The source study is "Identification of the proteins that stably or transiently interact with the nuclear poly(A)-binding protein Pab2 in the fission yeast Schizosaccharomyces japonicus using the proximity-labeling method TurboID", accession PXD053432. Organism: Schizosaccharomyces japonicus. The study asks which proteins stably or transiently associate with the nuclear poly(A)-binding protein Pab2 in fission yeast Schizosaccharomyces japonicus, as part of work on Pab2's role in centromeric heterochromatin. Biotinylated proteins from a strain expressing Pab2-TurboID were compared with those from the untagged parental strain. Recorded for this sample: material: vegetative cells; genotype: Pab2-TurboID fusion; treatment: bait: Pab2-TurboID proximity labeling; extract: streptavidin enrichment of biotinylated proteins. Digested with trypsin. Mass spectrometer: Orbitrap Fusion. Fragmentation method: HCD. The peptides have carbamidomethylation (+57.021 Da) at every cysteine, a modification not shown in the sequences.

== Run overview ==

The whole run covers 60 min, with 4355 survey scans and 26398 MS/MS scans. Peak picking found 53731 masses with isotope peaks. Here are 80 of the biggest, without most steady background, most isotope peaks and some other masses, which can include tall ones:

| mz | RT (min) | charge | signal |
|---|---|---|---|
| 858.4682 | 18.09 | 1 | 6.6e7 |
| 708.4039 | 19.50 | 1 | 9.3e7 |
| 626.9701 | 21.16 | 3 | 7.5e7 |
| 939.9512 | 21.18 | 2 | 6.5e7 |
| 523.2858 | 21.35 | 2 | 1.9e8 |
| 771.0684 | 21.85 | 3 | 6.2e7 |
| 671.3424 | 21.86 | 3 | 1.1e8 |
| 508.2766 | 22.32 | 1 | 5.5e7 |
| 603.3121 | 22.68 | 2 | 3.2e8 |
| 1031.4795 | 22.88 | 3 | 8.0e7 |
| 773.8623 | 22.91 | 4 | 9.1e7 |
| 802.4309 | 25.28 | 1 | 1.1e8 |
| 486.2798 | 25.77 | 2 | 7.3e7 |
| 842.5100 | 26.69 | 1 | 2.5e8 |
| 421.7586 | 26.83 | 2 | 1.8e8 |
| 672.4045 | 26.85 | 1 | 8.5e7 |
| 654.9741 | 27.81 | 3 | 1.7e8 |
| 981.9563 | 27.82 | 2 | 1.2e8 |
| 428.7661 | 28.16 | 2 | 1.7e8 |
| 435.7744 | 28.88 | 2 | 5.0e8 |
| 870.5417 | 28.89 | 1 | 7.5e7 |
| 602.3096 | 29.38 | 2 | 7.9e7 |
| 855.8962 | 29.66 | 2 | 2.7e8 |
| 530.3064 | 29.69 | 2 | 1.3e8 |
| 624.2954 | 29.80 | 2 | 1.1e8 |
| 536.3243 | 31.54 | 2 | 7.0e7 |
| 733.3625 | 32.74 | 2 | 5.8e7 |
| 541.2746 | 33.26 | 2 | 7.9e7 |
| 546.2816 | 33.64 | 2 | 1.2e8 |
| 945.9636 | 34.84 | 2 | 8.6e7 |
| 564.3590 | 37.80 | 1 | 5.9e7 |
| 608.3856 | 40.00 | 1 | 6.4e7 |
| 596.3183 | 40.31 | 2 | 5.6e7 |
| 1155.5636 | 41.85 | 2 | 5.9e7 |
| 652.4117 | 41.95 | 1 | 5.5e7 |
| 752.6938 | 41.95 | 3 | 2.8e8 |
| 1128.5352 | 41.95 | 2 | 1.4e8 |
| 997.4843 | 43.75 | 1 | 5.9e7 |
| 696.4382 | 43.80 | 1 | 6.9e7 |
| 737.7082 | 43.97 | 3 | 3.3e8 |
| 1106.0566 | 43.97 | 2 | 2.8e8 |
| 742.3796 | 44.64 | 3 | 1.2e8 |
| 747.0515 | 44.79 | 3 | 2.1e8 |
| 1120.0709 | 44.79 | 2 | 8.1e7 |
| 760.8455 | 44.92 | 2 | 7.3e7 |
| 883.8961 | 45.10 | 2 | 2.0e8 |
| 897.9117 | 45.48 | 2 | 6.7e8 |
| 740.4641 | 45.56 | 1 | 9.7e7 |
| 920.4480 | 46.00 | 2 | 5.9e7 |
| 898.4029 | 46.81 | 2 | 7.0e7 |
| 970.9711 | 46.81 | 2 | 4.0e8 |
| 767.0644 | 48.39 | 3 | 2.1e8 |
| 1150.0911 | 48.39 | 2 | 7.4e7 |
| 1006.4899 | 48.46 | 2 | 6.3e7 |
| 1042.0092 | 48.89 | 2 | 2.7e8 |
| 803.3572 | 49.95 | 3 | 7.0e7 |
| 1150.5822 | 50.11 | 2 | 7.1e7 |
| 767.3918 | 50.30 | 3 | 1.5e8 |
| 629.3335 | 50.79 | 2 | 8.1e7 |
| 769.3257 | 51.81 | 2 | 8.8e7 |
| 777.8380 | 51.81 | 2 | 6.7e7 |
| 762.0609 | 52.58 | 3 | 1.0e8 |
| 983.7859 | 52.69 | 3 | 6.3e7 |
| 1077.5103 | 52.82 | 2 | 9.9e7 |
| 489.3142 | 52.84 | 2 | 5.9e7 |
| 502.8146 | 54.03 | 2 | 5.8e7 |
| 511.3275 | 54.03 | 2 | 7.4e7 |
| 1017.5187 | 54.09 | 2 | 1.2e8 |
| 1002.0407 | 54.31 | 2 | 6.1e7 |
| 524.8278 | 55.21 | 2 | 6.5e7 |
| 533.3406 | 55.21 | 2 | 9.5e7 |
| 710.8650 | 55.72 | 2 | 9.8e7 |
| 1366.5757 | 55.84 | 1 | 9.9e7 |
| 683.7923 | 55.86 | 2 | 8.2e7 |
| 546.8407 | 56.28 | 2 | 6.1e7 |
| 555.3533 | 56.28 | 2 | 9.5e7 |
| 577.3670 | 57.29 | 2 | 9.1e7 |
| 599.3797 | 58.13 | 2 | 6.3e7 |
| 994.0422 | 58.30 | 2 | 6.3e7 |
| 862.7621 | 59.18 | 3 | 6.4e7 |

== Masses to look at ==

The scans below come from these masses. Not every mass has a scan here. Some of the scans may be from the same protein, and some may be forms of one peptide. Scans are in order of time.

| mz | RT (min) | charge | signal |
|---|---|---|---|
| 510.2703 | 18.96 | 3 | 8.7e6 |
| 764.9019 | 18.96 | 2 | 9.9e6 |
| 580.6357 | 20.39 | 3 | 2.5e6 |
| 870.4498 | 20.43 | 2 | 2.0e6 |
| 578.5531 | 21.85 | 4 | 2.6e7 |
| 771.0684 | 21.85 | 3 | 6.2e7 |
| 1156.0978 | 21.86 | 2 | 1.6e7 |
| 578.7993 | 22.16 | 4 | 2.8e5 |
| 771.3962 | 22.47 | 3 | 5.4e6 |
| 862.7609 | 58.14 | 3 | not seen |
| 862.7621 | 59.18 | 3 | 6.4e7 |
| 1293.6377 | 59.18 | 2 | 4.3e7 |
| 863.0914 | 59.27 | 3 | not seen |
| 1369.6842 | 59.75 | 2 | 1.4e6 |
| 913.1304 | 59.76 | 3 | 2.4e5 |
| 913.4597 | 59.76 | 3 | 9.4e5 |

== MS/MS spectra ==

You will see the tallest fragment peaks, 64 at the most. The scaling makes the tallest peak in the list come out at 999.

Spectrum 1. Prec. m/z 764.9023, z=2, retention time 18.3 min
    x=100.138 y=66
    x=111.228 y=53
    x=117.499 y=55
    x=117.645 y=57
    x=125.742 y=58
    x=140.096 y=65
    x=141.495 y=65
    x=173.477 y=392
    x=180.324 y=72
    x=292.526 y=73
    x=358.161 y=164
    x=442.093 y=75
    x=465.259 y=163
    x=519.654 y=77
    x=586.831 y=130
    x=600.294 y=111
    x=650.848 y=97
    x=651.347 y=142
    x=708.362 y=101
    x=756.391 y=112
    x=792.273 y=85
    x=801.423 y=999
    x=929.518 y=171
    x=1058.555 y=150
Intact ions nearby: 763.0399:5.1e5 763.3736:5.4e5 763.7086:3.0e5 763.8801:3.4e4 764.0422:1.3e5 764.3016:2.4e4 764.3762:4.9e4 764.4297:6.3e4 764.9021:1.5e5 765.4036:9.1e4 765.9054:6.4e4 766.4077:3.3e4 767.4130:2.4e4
Fragment matches: b_3 = 358.16, y_8^2+ = 465.26, b_5 = 600.29, y_11^2+ = 650.85, y_11^2+ M+1 = 651.35, y_12^2+ = 708.36, prec-17^2+ = 756.39, y_7 = 801.42, y_8 = 929.52, y_9 = 1058.56
Suggested sequence: IDELEKPQTAQTR
Conf.: 99%
Source protein: Poly(A) binding protein Nab2 (nab2, B6K495)

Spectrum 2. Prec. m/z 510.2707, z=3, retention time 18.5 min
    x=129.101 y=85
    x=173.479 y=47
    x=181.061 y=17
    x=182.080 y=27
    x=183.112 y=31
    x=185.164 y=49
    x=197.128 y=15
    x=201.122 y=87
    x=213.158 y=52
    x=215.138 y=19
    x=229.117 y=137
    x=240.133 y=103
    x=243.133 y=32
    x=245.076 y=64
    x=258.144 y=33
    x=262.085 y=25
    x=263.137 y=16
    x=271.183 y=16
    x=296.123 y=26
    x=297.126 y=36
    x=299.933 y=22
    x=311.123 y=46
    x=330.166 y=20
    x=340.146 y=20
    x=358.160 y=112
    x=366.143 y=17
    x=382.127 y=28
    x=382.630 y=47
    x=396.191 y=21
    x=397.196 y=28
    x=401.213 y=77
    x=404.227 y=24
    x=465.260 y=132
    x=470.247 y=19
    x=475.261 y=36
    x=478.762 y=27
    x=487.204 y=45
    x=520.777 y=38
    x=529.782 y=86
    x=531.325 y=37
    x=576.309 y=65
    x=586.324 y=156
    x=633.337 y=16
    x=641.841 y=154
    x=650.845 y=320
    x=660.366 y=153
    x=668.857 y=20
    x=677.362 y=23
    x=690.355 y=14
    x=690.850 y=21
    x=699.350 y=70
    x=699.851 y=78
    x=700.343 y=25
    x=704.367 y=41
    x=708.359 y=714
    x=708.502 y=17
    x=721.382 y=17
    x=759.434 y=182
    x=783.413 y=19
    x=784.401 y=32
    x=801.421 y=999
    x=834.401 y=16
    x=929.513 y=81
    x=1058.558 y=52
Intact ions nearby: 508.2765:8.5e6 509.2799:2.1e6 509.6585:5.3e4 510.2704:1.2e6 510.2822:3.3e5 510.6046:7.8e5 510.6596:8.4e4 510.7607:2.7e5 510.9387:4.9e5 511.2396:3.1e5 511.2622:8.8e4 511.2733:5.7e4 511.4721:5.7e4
The same neutral mass as scan 1, at another charge and at about the same time. Shared peaks include that scan's b_3, y_7, y_8, y_8^2+, y_9, y_11^2+ and y_12^2+.
Fragment matches: a_2 = 201.12, internal EL-28 = 215.14, b_2 = 229.12, internal EK-18 = 240.13, internal EL = 243.13, internal DE = 245.08, internal EK = 258.14, a_3 = 330.17, b_3-18 = 340.15, b_3 = 358.16, y_7^2+ = 401.21, y_3 = 404.23, y_8^2+ = 465.26, y_4 = 475.26, internal DELE = 487.20, y_9-18^2+ = 520.78, y_9^2+ = 529.78, y_5 = 576.31, y_10^2+ = 586.32, y_11-18^2+ = 641.84, y_11^2+ = 650.85, y_12-18^2+ = 699.35, y_12-17^2+ = 699.85, y_6 = 704.37, y_12^2+ = 708.36, y_7-18 = 783.41, y_7 = 801.42, y_8 = 929.51, y_9 = 1058.56
Suggested sequence: IDELEKPQTAQTR
Conf.: 99%
Source protein: Poly(A) binding protein Nab2 (nab2, B6K495)

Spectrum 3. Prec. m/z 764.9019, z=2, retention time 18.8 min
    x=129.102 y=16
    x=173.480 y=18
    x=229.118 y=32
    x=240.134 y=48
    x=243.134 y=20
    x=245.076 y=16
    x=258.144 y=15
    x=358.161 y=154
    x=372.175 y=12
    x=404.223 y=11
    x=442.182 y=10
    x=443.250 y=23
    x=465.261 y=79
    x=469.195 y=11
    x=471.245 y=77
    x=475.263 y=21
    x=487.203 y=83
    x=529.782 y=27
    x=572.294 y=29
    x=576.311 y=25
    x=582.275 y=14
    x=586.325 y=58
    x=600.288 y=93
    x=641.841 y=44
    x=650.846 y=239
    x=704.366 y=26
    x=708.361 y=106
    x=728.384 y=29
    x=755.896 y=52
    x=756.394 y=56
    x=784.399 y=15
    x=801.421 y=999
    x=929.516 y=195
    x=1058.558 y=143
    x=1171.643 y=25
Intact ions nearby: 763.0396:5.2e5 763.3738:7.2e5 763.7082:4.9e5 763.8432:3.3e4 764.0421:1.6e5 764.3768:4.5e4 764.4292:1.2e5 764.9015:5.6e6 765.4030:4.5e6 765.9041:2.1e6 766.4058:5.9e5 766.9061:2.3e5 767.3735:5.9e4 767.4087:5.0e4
Same precursor as scan 1. The peaks in common include that scan's b_3, b_5, y_7, y_8, y_8^2+, y_9, y_11^2+ and y_12^2+.
Fragment matches: b_2 = 229.12, internal EK-18 = 240.13, internal EL = 243.13, internal DE = 245.08, internal EK = 258.14, b_3 = 358.16, internal ELE = 372.18, y_3 = 404.22, a_4 = 443.25, y_8^2+ = 465.26, b_4 = 471.25, y_4 = 475.26, internal DELE = 487.20, y_9^2+ = 529.78, a_5 = 572.29, y_5 = 576.31, b_5-18 = 582.28, y_10^2+ = 586.33, b_5 = 600.29, y_11-18^2+ = 641.84, y_11^2+ = 650.85, y_6 = 704.37, y_12^2+ = 708.36, b_6 = 728.38, prec-18^2+ = 755.90, prec-17^2+ = 756.39, y_7-17 = 784.40, y_7 = 801.42, y_8 = 929.52, y_9 = 1058.56, y_10 = 1171.64
Suggested sequence: IDELEKPQTAQTR
Conf.: 99%
Source protein: Poly(A) binding protein Nab2 (nab2, B6K495)

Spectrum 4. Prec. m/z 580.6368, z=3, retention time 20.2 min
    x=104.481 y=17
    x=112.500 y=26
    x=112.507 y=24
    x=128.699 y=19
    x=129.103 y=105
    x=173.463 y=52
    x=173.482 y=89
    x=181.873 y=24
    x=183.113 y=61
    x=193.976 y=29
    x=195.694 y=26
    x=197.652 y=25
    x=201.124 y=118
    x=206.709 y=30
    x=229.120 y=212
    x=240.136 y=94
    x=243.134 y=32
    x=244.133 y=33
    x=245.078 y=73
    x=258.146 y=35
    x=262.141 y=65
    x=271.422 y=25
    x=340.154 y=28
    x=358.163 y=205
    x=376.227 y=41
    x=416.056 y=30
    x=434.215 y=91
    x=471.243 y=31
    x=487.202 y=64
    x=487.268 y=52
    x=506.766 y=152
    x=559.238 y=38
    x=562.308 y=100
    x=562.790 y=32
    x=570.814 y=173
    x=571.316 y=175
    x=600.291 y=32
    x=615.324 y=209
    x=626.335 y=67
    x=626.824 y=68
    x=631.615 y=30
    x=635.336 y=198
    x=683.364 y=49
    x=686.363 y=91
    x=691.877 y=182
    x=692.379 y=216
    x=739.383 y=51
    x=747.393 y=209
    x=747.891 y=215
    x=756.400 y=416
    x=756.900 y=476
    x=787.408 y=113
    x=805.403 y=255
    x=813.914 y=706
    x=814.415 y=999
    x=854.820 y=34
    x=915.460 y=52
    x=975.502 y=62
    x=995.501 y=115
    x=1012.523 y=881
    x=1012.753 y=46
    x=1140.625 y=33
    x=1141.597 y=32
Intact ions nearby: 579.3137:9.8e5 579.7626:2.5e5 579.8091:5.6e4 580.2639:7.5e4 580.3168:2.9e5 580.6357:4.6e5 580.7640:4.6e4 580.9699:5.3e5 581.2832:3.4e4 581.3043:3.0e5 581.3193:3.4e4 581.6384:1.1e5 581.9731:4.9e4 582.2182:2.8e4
Against scan 2, the neutral mass is about 211.10 Da heavier. The peaks in common include that scan's b_2 and b_3. Moved by the same mass, divided by the ion's charge: scan 2's y_3 to 615.32 (y_5 here), y_4 to 686.36 (y_6 here), y_5 to 787.41 (y_7 here), y_7 to 1012.52 (y_9 here), y_7^2+ to 506.77 (y_9^2+ here).
Fragment matches: a_2 = 201.12, b_2 = 229.12, internal EK-18 = 240.14, internal EL = 243.13, y_4^2+ = 244.13, internal DE = 245.08, internal EK = 258.15, b_3-18 = 340.15, b_3 = 358.16, b_4 = 471.24, y_4 = 487.27, y_9^2+ = 506.77, y_10^2+ = 570.81, y_10^2+ M+1 = 571.32, b_5 = 600.29, y_5 = 615.32, y_11-18^2+ = 626.34, y_11-17^2+ = 626.82, y_11^2+ = 635.34, y_12-17^2+ = 683.36, y_6 = 686.36, y_12^2+ = 691.88, y_12^2+ M+1 = 692.38, b_13-17^2+ = 747.39, y_13-17^2+ = 747.89, y_13^2+ = 756.40, y_13^2+ M+1 = 756.90, y_7 = 787.41, y_14-17^2+ = 805.40, y_14^2+ = 813.91, y_14^2+ M+1 = 814.42, y_9-17 = 995.50, y_9 = 1012.52, y_10 = 1140.63
Suggested sequence: IDELEKPQTAQTRPN
Conf.: 99%
Source protein: Poly(A) binding protein Nab2 (nab2, B6K495)

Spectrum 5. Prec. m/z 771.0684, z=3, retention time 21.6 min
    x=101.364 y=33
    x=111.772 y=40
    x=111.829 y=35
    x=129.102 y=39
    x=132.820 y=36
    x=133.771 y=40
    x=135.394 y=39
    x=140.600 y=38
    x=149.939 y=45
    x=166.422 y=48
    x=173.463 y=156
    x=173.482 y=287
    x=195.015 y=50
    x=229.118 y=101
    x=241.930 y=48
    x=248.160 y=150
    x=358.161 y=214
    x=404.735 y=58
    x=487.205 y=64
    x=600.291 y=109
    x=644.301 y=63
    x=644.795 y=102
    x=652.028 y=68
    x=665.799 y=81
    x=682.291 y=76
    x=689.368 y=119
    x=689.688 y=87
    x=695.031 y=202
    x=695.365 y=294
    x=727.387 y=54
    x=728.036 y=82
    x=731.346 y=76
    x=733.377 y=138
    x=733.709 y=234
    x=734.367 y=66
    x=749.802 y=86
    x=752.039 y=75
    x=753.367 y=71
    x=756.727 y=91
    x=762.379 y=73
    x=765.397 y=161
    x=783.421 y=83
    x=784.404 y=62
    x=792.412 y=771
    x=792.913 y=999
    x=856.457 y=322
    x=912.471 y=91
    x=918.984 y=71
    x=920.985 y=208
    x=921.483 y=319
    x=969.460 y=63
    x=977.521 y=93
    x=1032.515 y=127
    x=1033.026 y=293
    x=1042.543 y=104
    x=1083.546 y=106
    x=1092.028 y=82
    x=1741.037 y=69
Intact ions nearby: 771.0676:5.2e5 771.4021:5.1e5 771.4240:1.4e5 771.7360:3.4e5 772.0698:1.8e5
Relative to scan 4, this peptide measures about 571.29 Da heavier. Shared peaks include scan 4's b_2, b_3 and b_5. Shifted by that mass, divided by the ion's charge: that scan's y_9^2+ to 792.41 (y_14^2+ here), y_10^2+ to 856.46 (y_15^2+ here), y_11^2+ to 920.99 (y_16^2+ here), y_12^2+ to 977.52 (y_17^2+ here).
Fragment matches: y_1-18 = 129.10, b_2 = 229.12, y_2 = 248.16, b_3 = 358.16, internal DELE = 487.21, b_5 = 600.29, y_18^3+ = 695.03, y_18^3+ M+1 = 695.37, y_19^3+ = 733.38, y_19^3+ M+1 = 733.71, prec-17^3+ = 765.40, y_14^2+ = 792.41, y_14^2+ M+1 = 792.91, y_15^2+ = 856.46, y_16-17^2+ = 912.47, y_16^2+ = 920.99, y_16^2+ M+1 = 921.48, y_17^2+ = 977.52, b_18^2+ = 1032.52, y_18-18^2+ = 1033.03
Suggested sequence: IDELEKPQTAQTRPNVNETK
Conf.: 90%
Source protein: Poly(A) binding protein Nab2 (nab2, B6K495)

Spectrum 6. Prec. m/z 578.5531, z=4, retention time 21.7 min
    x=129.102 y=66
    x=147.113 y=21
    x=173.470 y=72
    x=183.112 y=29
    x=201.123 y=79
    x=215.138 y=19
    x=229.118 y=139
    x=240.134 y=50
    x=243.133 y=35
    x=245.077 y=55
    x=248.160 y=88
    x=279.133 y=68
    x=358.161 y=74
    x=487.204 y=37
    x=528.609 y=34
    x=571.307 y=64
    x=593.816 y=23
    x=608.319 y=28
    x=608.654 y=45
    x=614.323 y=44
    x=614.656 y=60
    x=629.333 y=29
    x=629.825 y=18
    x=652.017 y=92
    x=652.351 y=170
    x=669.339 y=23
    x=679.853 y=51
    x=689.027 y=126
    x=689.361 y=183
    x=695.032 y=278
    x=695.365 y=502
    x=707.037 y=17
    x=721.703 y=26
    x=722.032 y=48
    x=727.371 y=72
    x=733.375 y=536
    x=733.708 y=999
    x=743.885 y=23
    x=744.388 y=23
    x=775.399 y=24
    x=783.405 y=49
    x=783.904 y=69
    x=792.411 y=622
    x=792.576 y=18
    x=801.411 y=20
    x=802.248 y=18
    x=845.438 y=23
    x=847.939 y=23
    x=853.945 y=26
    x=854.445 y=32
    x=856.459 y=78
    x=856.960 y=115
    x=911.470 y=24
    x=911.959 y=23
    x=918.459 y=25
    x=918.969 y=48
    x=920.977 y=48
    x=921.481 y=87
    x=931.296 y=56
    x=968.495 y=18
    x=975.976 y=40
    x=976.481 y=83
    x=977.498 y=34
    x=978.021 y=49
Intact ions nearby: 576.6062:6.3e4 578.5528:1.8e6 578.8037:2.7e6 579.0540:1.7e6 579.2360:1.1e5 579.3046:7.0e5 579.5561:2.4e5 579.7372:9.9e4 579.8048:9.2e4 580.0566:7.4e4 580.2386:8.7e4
Same neutral mass as scan 5, at another charge and at about the same time. Recurring here: scan 5's b_2, b_3, y_2, y_14^2+, y_15^2+, y_16^2+, y_18^3+ and y_19^3+.
Fragment matches: y_1-18 = 129.10, y_1 = 147.11, a_2 = 201.12, internal EL-28 = 215.14, b_2 = 229.12, internal EL = 243.13, internal DE = 245.08, y_2 = 248.16, b_3 = 358.16, internal DELE = 487.20, y_14^3+ = 528.61, y_15^3+ = 571.31, y_10^2+ = 593.82, y_16^3+ = 614.32, y_16^3+ M+1 = 614.66, y_11^2+ = 629.33, y_17^3+ = 652.02, y_17^3+ M+1 = 652.35, b_12-17^2+ = 669.34, y_12^2+ = 679.85, y_18^3+ = 695.03, y_18^3+ M+1 = 695.37, y_19^3+ = 733.38, y_19^3+ M+1 = 733.71, y_13^2+ = 743.89, y_13^2+ M+1 = 744.39, y_7-18 = 783.41, y_14-17^2+ = 783.90, y_14^2+ = 792.41, y_7 = 801.41, y_15-17^2+ = 847.94, y_15^2+ = 856.46, y_15^2+ M+1 = 856.96, y_16^2+ = 920.98, y_16^2+ M+1 = 921.48
Suggested sequence: IDELEKPQTAQTRPNVNETK
Conf.: 99%
Source protein: Poly(A) binding protein Nab2 (nab2, B6K495)

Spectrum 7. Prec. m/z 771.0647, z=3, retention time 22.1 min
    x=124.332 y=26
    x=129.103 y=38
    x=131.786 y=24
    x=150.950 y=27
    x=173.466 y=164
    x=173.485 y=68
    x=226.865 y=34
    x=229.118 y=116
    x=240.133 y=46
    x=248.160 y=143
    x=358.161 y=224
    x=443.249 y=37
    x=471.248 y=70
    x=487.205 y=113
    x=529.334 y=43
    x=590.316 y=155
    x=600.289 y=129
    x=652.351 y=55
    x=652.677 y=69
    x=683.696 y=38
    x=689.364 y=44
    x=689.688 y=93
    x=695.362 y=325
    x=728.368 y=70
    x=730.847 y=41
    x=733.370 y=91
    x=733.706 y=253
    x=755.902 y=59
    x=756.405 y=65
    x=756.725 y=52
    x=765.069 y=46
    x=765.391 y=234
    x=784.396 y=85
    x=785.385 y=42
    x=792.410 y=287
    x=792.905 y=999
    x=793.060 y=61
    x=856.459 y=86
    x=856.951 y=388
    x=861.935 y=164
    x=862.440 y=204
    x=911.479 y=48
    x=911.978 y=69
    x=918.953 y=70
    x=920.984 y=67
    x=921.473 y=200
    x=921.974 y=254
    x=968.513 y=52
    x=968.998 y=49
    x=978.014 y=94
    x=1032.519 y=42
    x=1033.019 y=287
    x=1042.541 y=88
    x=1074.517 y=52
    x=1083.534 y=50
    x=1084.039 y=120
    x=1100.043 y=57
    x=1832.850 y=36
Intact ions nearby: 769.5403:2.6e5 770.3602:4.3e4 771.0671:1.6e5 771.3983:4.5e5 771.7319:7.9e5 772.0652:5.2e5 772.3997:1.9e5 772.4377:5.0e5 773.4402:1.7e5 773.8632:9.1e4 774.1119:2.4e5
Same neutral mass as scan 6, at another charge and at about the same time. Recurring here: scan 6's b_2, b_3, y_2, y_14^2+, y_15^2+, y_16^2+ and y_19^3+.
Fragment matches: y_1-18 = 129.10, b_2 = 229.12, y_2 = 248.16, b_3 = 358.16, a_4 = 443.25, b_4 = 471.25, internal DELE = 487.21, y_5 = 590.32, b_5 = 600.29, y_19^3+ = 733.37, b_13^2+ = 755.90, b_13^2+ M+1 = 756.41, prec-18^3+ = 765.07, prec-17^3+ = 765.39, y_14^2+ = 792.41, y_15^2+ = 856.46, y_16-18^2+ = 911.98, y_16^2+ = 920.98, y_17-18^2+ = 968.51, y_17-17^2+ = 969.00, b_18^2+ = 1032.52
Suggested sequence: IDELEKPQTAQTRPNVNETK
Conf.: 90%
Source protein: Poly(A) binding protein Nab2 (nab2, B6K495)

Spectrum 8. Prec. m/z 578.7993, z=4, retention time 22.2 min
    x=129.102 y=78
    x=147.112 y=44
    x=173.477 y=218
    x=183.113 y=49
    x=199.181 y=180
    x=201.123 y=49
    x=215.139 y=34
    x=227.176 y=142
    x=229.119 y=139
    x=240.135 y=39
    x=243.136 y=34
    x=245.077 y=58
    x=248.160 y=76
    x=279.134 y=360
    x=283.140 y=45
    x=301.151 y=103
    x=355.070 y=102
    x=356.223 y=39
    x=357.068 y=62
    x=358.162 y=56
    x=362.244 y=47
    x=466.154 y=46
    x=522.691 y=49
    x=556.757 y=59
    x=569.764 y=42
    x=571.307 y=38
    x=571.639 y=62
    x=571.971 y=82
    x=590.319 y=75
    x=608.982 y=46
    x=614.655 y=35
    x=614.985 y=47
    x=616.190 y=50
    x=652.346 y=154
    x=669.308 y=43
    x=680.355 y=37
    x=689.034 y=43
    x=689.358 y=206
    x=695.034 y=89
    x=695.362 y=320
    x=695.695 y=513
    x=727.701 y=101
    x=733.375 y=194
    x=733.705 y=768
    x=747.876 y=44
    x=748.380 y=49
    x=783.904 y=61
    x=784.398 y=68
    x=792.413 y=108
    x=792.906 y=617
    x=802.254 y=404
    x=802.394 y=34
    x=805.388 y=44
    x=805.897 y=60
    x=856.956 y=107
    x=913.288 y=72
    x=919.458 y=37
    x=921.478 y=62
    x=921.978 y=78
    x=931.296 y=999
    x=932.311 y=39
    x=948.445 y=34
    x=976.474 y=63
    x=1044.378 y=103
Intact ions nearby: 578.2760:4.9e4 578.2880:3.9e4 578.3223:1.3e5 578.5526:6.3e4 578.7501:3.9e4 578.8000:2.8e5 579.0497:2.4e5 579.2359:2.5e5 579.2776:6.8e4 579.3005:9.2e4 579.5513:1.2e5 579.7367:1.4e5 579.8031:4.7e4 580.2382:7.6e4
Compared with scan 5, the neutral mass is about 0.98 Da heavier. Shared peaks include that scan's b_2, b_3 and y_2. Shifted by that mass, divided by the ion's charge: that scan's y_14^2+ to 792.91, y_15^2+ to 856.96, y_16^2+ to 921.48, y_18^3+ to 695.36, y_19^3+ to 733.71.
Fragment matches: y_1-18 = 129.10, y_1 = 147.11, a_2 = 201.12, b_2 = 229.12, y_2 = 248.16, internal QTA-18 = 283.14, internal QTA = 301.15, b_3 = 358.16, y_15^3+ = 571.64, y_15^3+ M+1 = 571.97, y_5 = 590.32, y_16^3+ = 614.66, y_16^3+ M+1 = 614.99, y_17^3+ = 652.35, y_12^2+ = 680.36, y_18^3+ = 695.36, y_18^3+ M+1 = 695.70, y_19^3+ = 733.71, y_14-18^2+ = 783.90, y_7-18 = 784.40, y_14^2+ = 792.91, y_7 = 802.39, y_15^2+ = 856.96, y_16^2+ = 921.48, y_16^2+ M+1 = 921.98
Suggested sequence: IDELEKPQTAQTRPN[Deamidated]VNETK
Conf.: 85%
Other possibilities: IDELEKPQTAQTRPNVN[Deamidated]ETK (5%)
Source protein: Poly(A) binding protein Nab2 (nab2, B6K495)

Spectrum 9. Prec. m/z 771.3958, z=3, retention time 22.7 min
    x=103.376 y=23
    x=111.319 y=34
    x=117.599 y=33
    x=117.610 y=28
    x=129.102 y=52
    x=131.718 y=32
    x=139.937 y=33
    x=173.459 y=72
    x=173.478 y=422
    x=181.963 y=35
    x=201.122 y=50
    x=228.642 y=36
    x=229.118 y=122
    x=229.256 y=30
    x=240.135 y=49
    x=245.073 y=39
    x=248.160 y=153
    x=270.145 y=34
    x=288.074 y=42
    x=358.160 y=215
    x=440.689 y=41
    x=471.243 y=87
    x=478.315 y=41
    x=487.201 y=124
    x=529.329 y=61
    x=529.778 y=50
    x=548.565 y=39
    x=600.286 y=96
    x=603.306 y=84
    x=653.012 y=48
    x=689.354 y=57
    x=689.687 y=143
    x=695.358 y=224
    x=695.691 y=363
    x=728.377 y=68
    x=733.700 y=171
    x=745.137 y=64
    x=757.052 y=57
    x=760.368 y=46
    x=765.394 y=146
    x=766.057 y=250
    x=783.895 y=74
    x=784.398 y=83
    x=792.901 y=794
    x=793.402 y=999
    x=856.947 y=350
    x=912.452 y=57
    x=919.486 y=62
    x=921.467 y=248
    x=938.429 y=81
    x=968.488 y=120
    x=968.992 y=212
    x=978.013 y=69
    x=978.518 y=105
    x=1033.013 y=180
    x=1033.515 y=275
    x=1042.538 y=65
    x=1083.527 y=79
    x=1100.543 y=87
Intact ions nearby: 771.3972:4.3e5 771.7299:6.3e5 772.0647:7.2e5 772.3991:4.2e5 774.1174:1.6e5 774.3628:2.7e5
Fragment matches: y_1-18 = 129.10, a_2 = 201.12, b_2 = 229.12, y_2 = 248.16, b_3 = 358.16, b_4 = 471.24, internal DELE = 487.20, y_9^2+ = 529.78, b_5 = 600.29, y_18^3+ = 695.36, y_18^3+ M+1 = 695.69, b_6 = 728.38, y_19^3+ = 733.70, prec-18^3+ = 765.39, y_14-18^2+ = 783.90, y_14-18^2+ M+1 = 784.40, y_14^2+ = 792.90, y_14^2+ M+1 = 793.40, y_15^2+ = 856.95, y_16^2+ = 921.47, b_17^2+ = 968.49, b_17^2+ M+1 = 968.99, y_17^2+ = 978.01, y_17^2+ M+1 = 978.52, b_18^2+ = 1033.01, y_18-18^2+ = 1033.52, y_18^2+ = 1042.54, b_19^2+ = 1083.53
Suggested sequence: IDELEKPQTAQ[Deamidated]TRPNVNETK
Conf.: 35%
Other possibilities: IDELEKPQTAQTRPN[Deamidated]VNETK (20%); IDELEKPQ[Deamidated]TAQTRPNVNETK (20%); IDELEKPQTAQTRPNVN[Deamidated]ETK (15%)
Source protein: Poly(A) binding protein Nab2 (nab2, B6K495)

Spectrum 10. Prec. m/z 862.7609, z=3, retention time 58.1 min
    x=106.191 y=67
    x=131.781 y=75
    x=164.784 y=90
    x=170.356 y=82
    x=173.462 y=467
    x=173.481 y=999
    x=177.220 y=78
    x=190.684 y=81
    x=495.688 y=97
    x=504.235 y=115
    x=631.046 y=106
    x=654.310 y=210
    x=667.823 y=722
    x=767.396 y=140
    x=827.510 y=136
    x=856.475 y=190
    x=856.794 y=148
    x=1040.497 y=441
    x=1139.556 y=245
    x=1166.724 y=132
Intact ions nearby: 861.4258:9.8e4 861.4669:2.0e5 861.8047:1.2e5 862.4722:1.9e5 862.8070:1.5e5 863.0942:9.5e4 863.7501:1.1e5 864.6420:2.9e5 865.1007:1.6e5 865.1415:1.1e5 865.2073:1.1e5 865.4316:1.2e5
Fragment matches: b_8^2+ = 504.24, y_6 = 654.31, b_11^2+ = 667.82, y_7 = 767.40, y_10 = 1040.50, y_11 = 1139.56
Suggested sequence: NQQQIHEELVDLVGSELDASFSK
Conf.: 90%
Source protein: Poly(A) binding protein Nab2 (nab2, B6K495)

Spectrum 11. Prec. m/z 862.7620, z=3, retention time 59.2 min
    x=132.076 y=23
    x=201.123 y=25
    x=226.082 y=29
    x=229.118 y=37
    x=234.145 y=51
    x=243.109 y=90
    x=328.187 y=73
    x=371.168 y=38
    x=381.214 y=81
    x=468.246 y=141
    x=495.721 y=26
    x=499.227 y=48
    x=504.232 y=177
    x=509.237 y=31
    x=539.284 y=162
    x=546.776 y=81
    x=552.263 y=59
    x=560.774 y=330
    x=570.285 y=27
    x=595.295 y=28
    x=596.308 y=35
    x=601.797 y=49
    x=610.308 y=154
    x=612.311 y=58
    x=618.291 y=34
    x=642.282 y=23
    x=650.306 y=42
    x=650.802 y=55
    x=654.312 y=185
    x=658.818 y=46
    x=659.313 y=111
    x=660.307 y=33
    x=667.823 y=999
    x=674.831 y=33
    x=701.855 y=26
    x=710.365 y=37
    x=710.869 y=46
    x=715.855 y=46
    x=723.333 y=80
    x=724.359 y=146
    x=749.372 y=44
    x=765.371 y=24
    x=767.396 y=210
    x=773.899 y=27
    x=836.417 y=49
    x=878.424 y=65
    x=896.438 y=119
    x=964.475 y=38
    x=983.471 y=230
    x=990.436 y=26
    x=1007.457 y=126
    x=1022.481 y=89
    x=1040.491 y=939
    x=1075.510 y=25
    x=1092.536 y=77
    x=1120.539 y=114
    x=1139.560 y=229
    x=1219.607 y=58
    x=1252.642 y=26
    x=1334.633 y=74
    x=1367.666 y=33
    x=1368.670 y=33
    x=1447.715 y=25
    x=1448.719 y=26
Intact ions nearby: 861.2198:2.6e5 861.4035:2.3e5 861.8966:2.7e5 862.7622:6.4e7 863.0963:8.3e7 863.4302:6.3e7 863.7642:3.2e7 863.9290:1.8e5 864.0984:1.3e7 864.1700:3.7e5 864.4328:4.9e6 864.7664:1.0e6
Same precursor as scan 10. Recurring here: scan 10's b_8^2+, b_11^2+, y_6, y_7, y_10 and y_11.
Fragment matches: internal DL-28 = 201.12, b_2-17 = 226.08, internal DL = 229.12, y_2 = 234.15, b_2 = 243.11, internal LVD = 328.19, b_3 = 371.17, y_3 = 381.21, y_4 = 468.25, b_8-17^2+ = 495.72, b_4 = 499.23, b_8^2+ = 504.23, internal IHEE = 509.24, y_5 = 539.28, b_9-17^2+ = 552.26, b_9^2+ = 560.77, y_11^2+ = 570.29, b_10-17^2+ = 601.80, b_10^2+ = 610.31, b_5 = 612.31, y_6 = 654.31, b_11-18^2+ = 658.82, b_11-17^2+ = 659.31, b_11^2+ = 667.82, b_12-17^2+ = 715.86, b_12^2+ = 724.36, b_6 = 749.37, y_7 = 767.40, b_13^2+ = 773.90, y_8 = 896.44, y_9 = 983.47, b_8-17 = 990.44, b_8 = 1007.46, y_10-18 = 1022.48, y_10 = 1040.49, b_9 = 1120.54, y_11 = 1139.56, b_10 = 1219.61, y_12 = 1252.64, b_11 = 1334.63, y_13 = 1367.67, y_13 M+1 = 1368.67, b_12 = 1447.72, y_14-18 = 1448.72
Suggested sequence: NQQQIHEELVDLVGSELDASFSK
Conf.: 99%
Source protein: Poly(A) binding protein Nab2 (nab2, B6K495)

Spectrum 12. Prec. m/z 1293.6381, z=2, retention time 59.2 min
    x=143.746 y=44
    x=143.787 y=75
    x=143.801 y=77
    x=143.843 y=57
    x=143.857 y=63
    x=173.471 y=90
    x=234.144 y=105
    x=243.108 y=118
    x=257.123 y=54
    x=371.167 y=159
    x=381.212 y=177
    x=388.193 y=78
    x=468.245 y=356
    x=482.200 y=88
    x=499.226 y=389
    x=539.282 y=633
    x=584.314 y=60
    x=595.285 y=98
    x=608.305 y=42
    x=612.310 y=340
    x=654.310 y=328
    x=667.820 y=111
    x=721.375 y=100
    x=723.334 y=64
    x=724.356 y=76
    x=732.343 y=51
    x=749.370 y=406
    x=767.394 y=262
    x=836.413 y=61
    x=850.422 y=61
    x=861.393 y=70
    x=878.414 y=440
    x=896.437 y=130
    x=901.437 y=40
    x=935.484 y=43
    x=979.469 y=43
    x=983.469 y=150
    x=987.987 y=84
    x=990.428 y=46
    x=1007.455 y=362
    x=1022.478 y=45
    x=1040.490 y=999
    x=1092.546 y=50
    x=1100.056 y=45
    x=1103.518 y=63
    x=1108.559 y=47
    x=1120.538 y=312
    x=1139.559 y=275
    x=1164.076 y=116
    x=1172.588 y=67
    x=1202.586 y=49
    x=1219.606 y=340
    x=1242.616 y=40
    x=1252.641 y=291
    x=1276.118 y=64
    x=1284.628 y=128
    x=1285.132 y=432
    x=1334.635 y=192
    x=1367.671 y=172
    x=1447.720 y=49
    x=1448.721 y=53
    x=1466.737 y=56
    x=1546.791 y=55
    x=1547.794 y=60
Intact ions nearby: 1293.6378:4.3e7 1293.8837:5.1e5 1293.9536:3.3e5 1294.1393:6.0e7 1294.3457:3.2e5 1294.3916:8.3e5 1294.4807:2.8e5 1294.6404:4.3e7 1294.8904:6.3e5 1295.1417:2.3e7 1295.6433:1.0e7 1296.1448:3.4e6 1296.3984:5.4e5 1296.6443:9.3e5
The same neutral mass as scan 10, at another charge. The peaks in common include scan 10's b_11^2+, y_6, y_7, y_10 and y_11.
Fragment matches: y_2 = 234.14, b_2 = 243.11, internal QQ = 257.12, b_3 = 371.17, y_3 = 381.21, y_4 = 468.25, b_4-17 = 482.20, b_4 = 499.23, y_5 = 539.28, a_5 = 584.31, b_5-17 = 595.29, b_5 = 612.31, y_6 = 654.31, b_11^2+ = 667.82, a_6 = 721.38, b_12^2+ = 724.36, b_6-17 = 732.34, b_6 = 749.37, y_7 = 767.39, a_7 = 850.42, b_7-17 = 861.39, b_7 = 878.41, y_8 = 896.44, b_16-18^2+ = 901.44, y_18-17^2+ = 979.47, y_9 = 983.47, y_18^2+ = 987.99, b_8-17 = 990.43, b_8 = 1007.46, y_10-18 = 1022.48, y_10 = 1040.49, a_9 = 1092.55, y_20^2+ = 1108.56, b_9 = 1120.54, y_11 = 1139.56, y_21-17^2+ = 1164.08, y_21^2+ = 1172.59, b_10-17 = 1202.59, b_10 = 1219.61, y_12 = 1252.64, prec-18^2+ = 1284.63, prec-17^2+ = 1285.13, b_11 = 1334.64, y_13 = 1367.67, b_12 = 1447.72, y_14-18 = 1448.72, y_14 = 1466.74, b_13 = 1546.79, b_13 M+1 = 1547.79
Suggested sequence: NQQQIHEELVDLVGSELDASFSK
Conf.: 99%
Source protein: Poly(A) binding protein Nab2 (nab2, B6K495)

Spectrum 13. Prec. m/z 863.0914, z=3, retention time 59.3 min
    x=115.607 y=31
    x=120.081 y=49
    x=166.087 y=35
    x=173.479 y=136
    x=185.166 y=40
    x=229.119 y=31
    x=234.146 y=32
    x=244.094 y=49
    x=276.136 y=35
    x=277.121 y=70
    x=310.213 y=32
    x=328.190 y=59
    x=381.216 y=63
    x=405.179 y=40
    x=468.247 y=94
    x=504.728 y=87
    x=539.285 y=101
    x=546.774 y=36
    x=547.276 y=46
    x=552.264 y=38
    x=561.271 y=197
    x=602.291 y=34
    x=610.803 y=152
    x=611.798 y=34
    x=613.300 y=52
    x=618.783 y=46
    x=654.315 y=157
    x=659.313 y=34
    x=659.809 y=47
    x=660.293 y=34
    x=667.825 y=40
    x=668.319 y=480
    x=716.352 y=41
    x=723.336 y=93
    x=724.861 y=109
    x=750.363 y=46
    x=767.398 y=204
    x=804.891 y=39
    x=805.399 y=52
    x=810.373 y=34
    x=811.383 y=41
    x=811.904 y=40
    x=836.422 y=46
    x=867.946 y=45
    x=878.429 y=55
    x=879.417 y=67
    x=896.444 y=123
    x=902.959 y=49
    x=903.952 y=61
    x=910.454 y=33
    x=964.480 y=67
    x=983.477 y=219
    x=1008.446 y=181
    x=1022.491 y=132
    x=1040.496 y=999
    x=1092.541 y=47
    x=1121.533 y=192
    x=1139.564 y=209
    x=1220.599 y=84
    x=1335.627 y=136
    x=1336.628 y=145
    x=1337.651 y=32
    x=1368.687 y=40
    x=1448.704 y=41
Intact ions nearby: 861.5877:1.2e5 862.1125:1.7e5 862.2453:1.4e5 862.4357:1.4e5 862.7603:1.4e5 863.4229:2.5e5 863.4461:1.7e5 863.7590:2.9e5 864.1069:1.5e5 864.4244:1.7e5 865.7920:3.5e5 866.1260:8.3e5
Relative to scan 11, this peptide measures about 0.99 Da heavier. Recurring here: that scan's y_4, y_5, y_6, y_7, y_8, y_9, y_10 and y_11. Shifted by that mass, divided by the ion's charge: that scan's b_2 to 244.09, b_5 to 613.30, b_6 to 750.36, b_8 to 1008.45, b_8^2+ to 504.73.
Fragment matches: immonium F = 120.08, internal DL = 229.12, y_2 = 234.15, b_2 = 244.09, internal LVD = 328.19, y_3 = 381.22, y_4 = 468.25, b_8^2+ = 504.73, y_5 = 539.29, b_9-18^2+ = 552.26, b_9^2+ = 561.27, b_10-17^2+ = 602.29, b_10^2+ = 610.80, b_5 = 613.30, y_6 = 654.32, b_11-18^2+ = 659.31, b_11-17^2+ = 659.81, b_11^2+ = 668.32, b_12-17^2+ = 716.35, b_12^2+ = 724.86, b_6 = 750.36, y_7 = 767.40, y_8-18 = 878.43, y_8-17 = 879.42, y_8 = 896.44, y_17-18^2+ = 910.45, y_9 = 983.48, b_8 = 1008.45, y_10-18 = 1022.49, y_10 = 1040.50, b_9 = 1121.53, y_11 = 1139.56, b_10 = 1220.60, b_11 = 1335.63, b_11 M+1 = 1336.63, b_12 = 1448.70
Suggested sequence: N[Deamidated]QQQIHEELVDLVGSELDASFSK
Conf.: 85%
Other possibilities: NQ[Deamidated]QQIHEELVDLVGSELDASFSK (10%)
Source protein: Poly(A) binding protein Nab2 (nab2, B6K495)

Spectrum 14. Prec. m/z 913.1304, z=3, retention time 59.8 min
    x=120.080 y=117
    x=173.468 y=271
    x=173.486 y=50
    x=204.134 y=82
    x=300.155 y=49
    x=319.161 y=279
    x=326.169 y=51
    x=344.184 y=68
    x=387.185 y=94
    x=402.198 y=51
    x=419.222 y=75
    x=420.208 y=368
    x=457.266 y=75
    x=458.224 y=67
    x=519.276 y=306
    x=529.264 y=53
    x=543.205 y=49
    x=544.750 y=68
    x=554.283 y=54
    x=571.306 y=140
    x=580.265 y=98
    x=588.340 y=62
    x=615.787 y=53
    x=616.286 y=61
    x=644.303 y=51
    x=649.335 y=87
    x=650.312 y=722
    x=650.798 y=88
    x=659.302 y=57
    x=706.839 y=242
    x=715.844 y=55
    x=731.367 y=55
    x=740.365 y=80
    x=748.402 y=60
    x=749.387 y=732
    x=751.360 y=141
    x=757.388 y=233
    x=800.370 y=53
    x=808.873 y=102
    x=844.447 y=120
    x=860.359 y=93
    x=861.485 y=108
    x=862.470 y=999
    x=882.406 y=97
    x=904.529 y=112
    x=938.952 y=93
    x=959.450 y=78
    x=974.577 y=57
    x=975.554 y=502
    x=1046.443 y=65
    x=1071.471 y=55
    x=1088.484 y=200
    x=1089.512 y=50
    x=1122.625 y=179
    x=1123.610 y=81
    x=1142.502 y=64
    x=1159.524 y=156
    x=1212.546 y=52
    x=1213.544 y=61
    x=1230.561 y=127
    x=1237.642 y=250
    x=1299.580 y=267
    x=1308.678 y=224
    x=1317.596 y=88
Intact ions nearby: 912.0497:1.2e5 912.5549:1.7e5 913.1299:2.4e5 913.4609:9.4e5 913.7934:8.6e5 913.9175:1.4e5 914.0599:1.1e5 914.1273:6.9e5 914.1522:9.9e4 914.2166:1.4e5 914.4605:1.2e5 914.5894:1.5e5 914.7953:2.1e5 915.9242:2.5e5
Fragment matches: immonium F = 120.08, y_2 = 204.13, internal LAD = 300.16, b_3-18 = 326.17, b_3 = 344.18, internal SLAD = 387.19, y_4-17 = 402.20, y_4 = 419.22, b_4 = 457.27, internal TELN = 458.22, b_5-17 = 554.28, b_5 = 571.31, y_6 = 649.34, y_7-17 = 731.37, b_6-17 = 740.37, y_7 = 748.40, b_6 = 757.39, y_8-17 = 844.45, y_8 = 861.49, b_8 = 959.45, y_9 = 974.58, b_9-17 = 1071.47, b_9 = 1088.48, b_10-17 = 1142.50, b_10 = 1159.52, b_11-18 = 1212.55, b_11-17 = 1213.54, b_11 = 1230.56, b_12-18 = 1299.58, b_12 = 1317.60
Suggested sequence: LTELNWSDEAASLADFIIVMVTNGK
Conf.: 99%
Source protein: Poly(A) binding protein Nab2 (nab2, B6K495)

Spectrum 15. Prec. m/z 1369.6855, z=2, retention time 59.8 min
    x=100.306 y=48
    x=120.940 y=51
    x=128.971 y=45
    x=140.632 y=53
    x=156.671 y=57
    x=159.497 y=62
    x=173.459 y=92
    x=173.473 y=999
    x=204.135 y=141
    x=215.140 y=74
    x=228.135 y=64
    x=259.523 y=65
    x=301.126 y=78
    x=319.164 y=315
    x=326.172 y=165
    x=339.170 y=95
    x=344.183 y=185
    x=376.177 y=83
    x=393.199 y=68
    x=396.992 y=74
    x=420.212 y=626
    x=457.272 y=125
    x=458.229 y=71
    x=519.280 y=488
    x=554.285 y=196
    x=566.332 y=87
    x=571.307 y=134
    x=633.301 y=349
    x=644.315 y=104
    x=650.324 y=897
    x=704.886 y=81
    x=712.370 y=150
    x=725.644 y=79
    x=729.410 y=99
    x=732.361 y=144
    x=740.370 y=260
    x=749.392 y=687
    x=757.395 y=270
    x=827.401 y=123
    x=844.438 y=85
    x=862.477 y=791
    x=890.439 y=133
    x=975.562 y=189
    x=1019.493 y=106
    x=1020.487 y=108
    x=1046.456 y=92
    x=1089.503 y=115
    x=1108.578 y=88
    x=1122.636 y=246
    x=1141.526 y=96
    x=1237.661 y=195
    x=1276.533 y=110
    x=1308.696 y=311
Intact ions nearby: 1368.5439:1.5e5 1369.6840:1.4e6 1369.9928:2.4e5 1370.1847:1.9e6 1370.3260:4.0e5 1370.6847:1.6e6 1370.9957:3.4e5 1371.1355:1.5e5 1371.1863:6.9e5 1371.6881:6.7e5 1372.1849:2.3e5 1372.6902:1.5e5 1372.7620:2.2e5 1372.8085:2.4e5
Against scan 14, this peptide measures about 0.99 Da heavier. Recurring here: scan 14's b_3, b_4, b_5, b_6 and y_2. Moved by the same mass: scan 14's y_4 to 420.21, y_6 to 650.32, y_7 to 749.39, y_8 to 862.48, y_9 to 975.56.
Fragment matches: y_2 = 204.14, b_2 = 215.14, internal LN = 228.14, y_3 = 319.16, b_3-18 = 326.17, b_3 = 344.18, y_4 = 420.21, b_4 = 457.27, internal TELN = 458.23, y_5 = 519.28, b_5-17 = 554.29, b_5 = 571.31, y_6-17 = 633.30, y_6 = 650.32, y_7-17 = 732.36, b_6-17 = 740.37, y_7 = 749.39, b_6 = 757.40, b_7-17 = 827.40, y_8 = 862.48, y_9 = 975.56, y_10 = 1122.64, b_10-18 = 1141.53, y_11 = 1237.66, y_12 = 1308.70
Suggested sequence: LTELNWSDEAASLADFIIVMVTN[Deamidated]GK
Conf.: 99%
Source protein: Poly(A) binding protein Nab2 (nab2, B6K495)

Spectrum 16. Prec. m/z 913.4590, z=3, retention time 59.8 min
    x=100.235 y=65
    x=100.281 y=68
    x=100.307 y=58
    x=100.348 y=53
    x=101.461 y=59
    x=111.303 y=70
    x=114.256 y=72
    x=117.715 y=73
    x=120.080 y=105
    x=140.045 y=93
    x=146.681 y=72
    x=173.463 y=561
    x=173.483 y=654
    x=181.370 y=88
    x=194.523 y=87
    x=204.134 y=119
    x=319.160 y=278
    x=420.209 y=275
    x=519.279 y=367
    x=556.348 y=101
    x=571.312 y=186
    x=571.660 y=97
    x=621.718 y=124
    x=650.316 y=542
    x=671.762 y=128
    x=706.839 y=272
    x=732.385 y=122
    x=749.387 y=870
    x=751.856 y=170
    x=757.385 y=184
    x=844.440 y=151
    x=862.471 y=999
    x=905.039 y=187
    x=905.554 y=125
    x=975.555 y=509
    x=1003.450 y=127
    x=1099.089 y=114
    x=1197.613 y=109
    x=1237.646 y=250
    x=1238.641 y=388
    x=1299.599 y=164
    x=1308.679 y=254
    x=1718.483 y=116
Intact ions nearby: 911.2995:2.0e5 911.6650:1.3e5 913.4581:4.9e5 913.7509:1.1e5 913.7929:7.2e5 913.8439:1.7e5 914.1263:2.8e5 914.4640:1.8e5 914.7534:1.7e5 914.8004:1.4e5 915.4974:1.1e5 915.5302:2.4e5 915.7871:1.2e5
Same neutral mass as scan 15, at another charge and at about the same time. The peaks in common include that scan's y_4, y_5, y_6, y_7, y_8, y_9, y_11 and y_12.
Fragment matches: immonium F = 120.08, y_2 = 204.13, y_3 = 319.16, y_4 = 420.21, y_5 = 519.28, b_5 = 571.31, y_6 = 650.32, y_7 = 749.39, b_6 = 757.39, y_8 = 862.47, y_9 = 975.56, y_11 = 1237.65, b_12-18 = 1299.60, y_12 = 1308.68
Suggested sequence: LTELNWSDEAASLADFIIVMVTN[Deamidated]GK
Conf.: 98%
Source protein: Poly(A) binding protein Nab2 (nab2, B6K495)

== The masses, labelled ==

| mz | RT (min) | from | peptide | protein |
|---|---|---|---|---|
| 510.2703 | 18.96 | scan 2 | IDELEKPQTAQTR | nab2 |
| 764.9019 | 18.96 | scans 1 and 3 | IDELEKPQTAQTR | nab2 |
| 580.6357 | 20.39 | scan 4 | IDELEKPQTAQTRPN | nab2 |
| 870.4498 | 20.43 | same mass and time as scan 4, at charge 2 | IDELEKPQTAQTRPN | nab2 |
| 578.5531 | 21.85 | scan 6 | IDELEKPQTAQTRPNVNETK | nab2 |
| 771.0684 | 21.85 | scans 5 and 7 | IDELEKPQTAQTRPNVNETK | nab2 |
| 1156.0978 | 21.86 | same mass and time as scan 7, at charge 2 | IDELEKPQTAQTRPNVNETK | nab2 |
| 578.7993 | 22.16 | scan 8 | IDELEKPQTAQTRPN[Deamidated]VNETK (site uncertain) | nab2 |
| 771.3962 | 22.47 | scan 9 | IDELEKPQTAQ[Deamidated]TRPNVNETK (site uncertain) | nab2 |
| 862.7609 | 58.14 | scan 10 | NQQQIHEELVDLVGSELDASFSK | nab2 |
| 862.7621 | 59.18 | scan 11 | NQQQIHEELVDLVGSELDASFSK | nab2 |
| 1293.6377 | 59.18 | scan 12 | NQQQIHEELVDLVGSELDASFSK | nab2 |
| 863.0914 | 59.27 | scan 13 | N[Deamidated]QQQIHEELVDLVGSELDASFSK (site uncertain) | nab2 |
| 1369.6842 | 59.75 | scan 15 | LTELNWSDEAASLADFIIVMVTN[Deamidated]GK | nab2 |
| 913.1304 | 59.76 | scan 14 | LTELNWSDEAASLADFIIVMVTNGK | nab2 |
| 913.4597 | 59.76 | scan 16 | LTELNWSDEAASLADFIIVMVTN[Deamidated]GK | nab2 |

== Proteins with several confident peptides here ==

- Scans 1, 2, 3, 4, 5, 6, 7, 8, 9, 10, 11, 12, 13, 14, 15 and 16: 5 peptides of Poly(A) binding protein Nab2 (nab2, B6K495). These scans cover residues 22-69 and 75-94 of its 258 residues.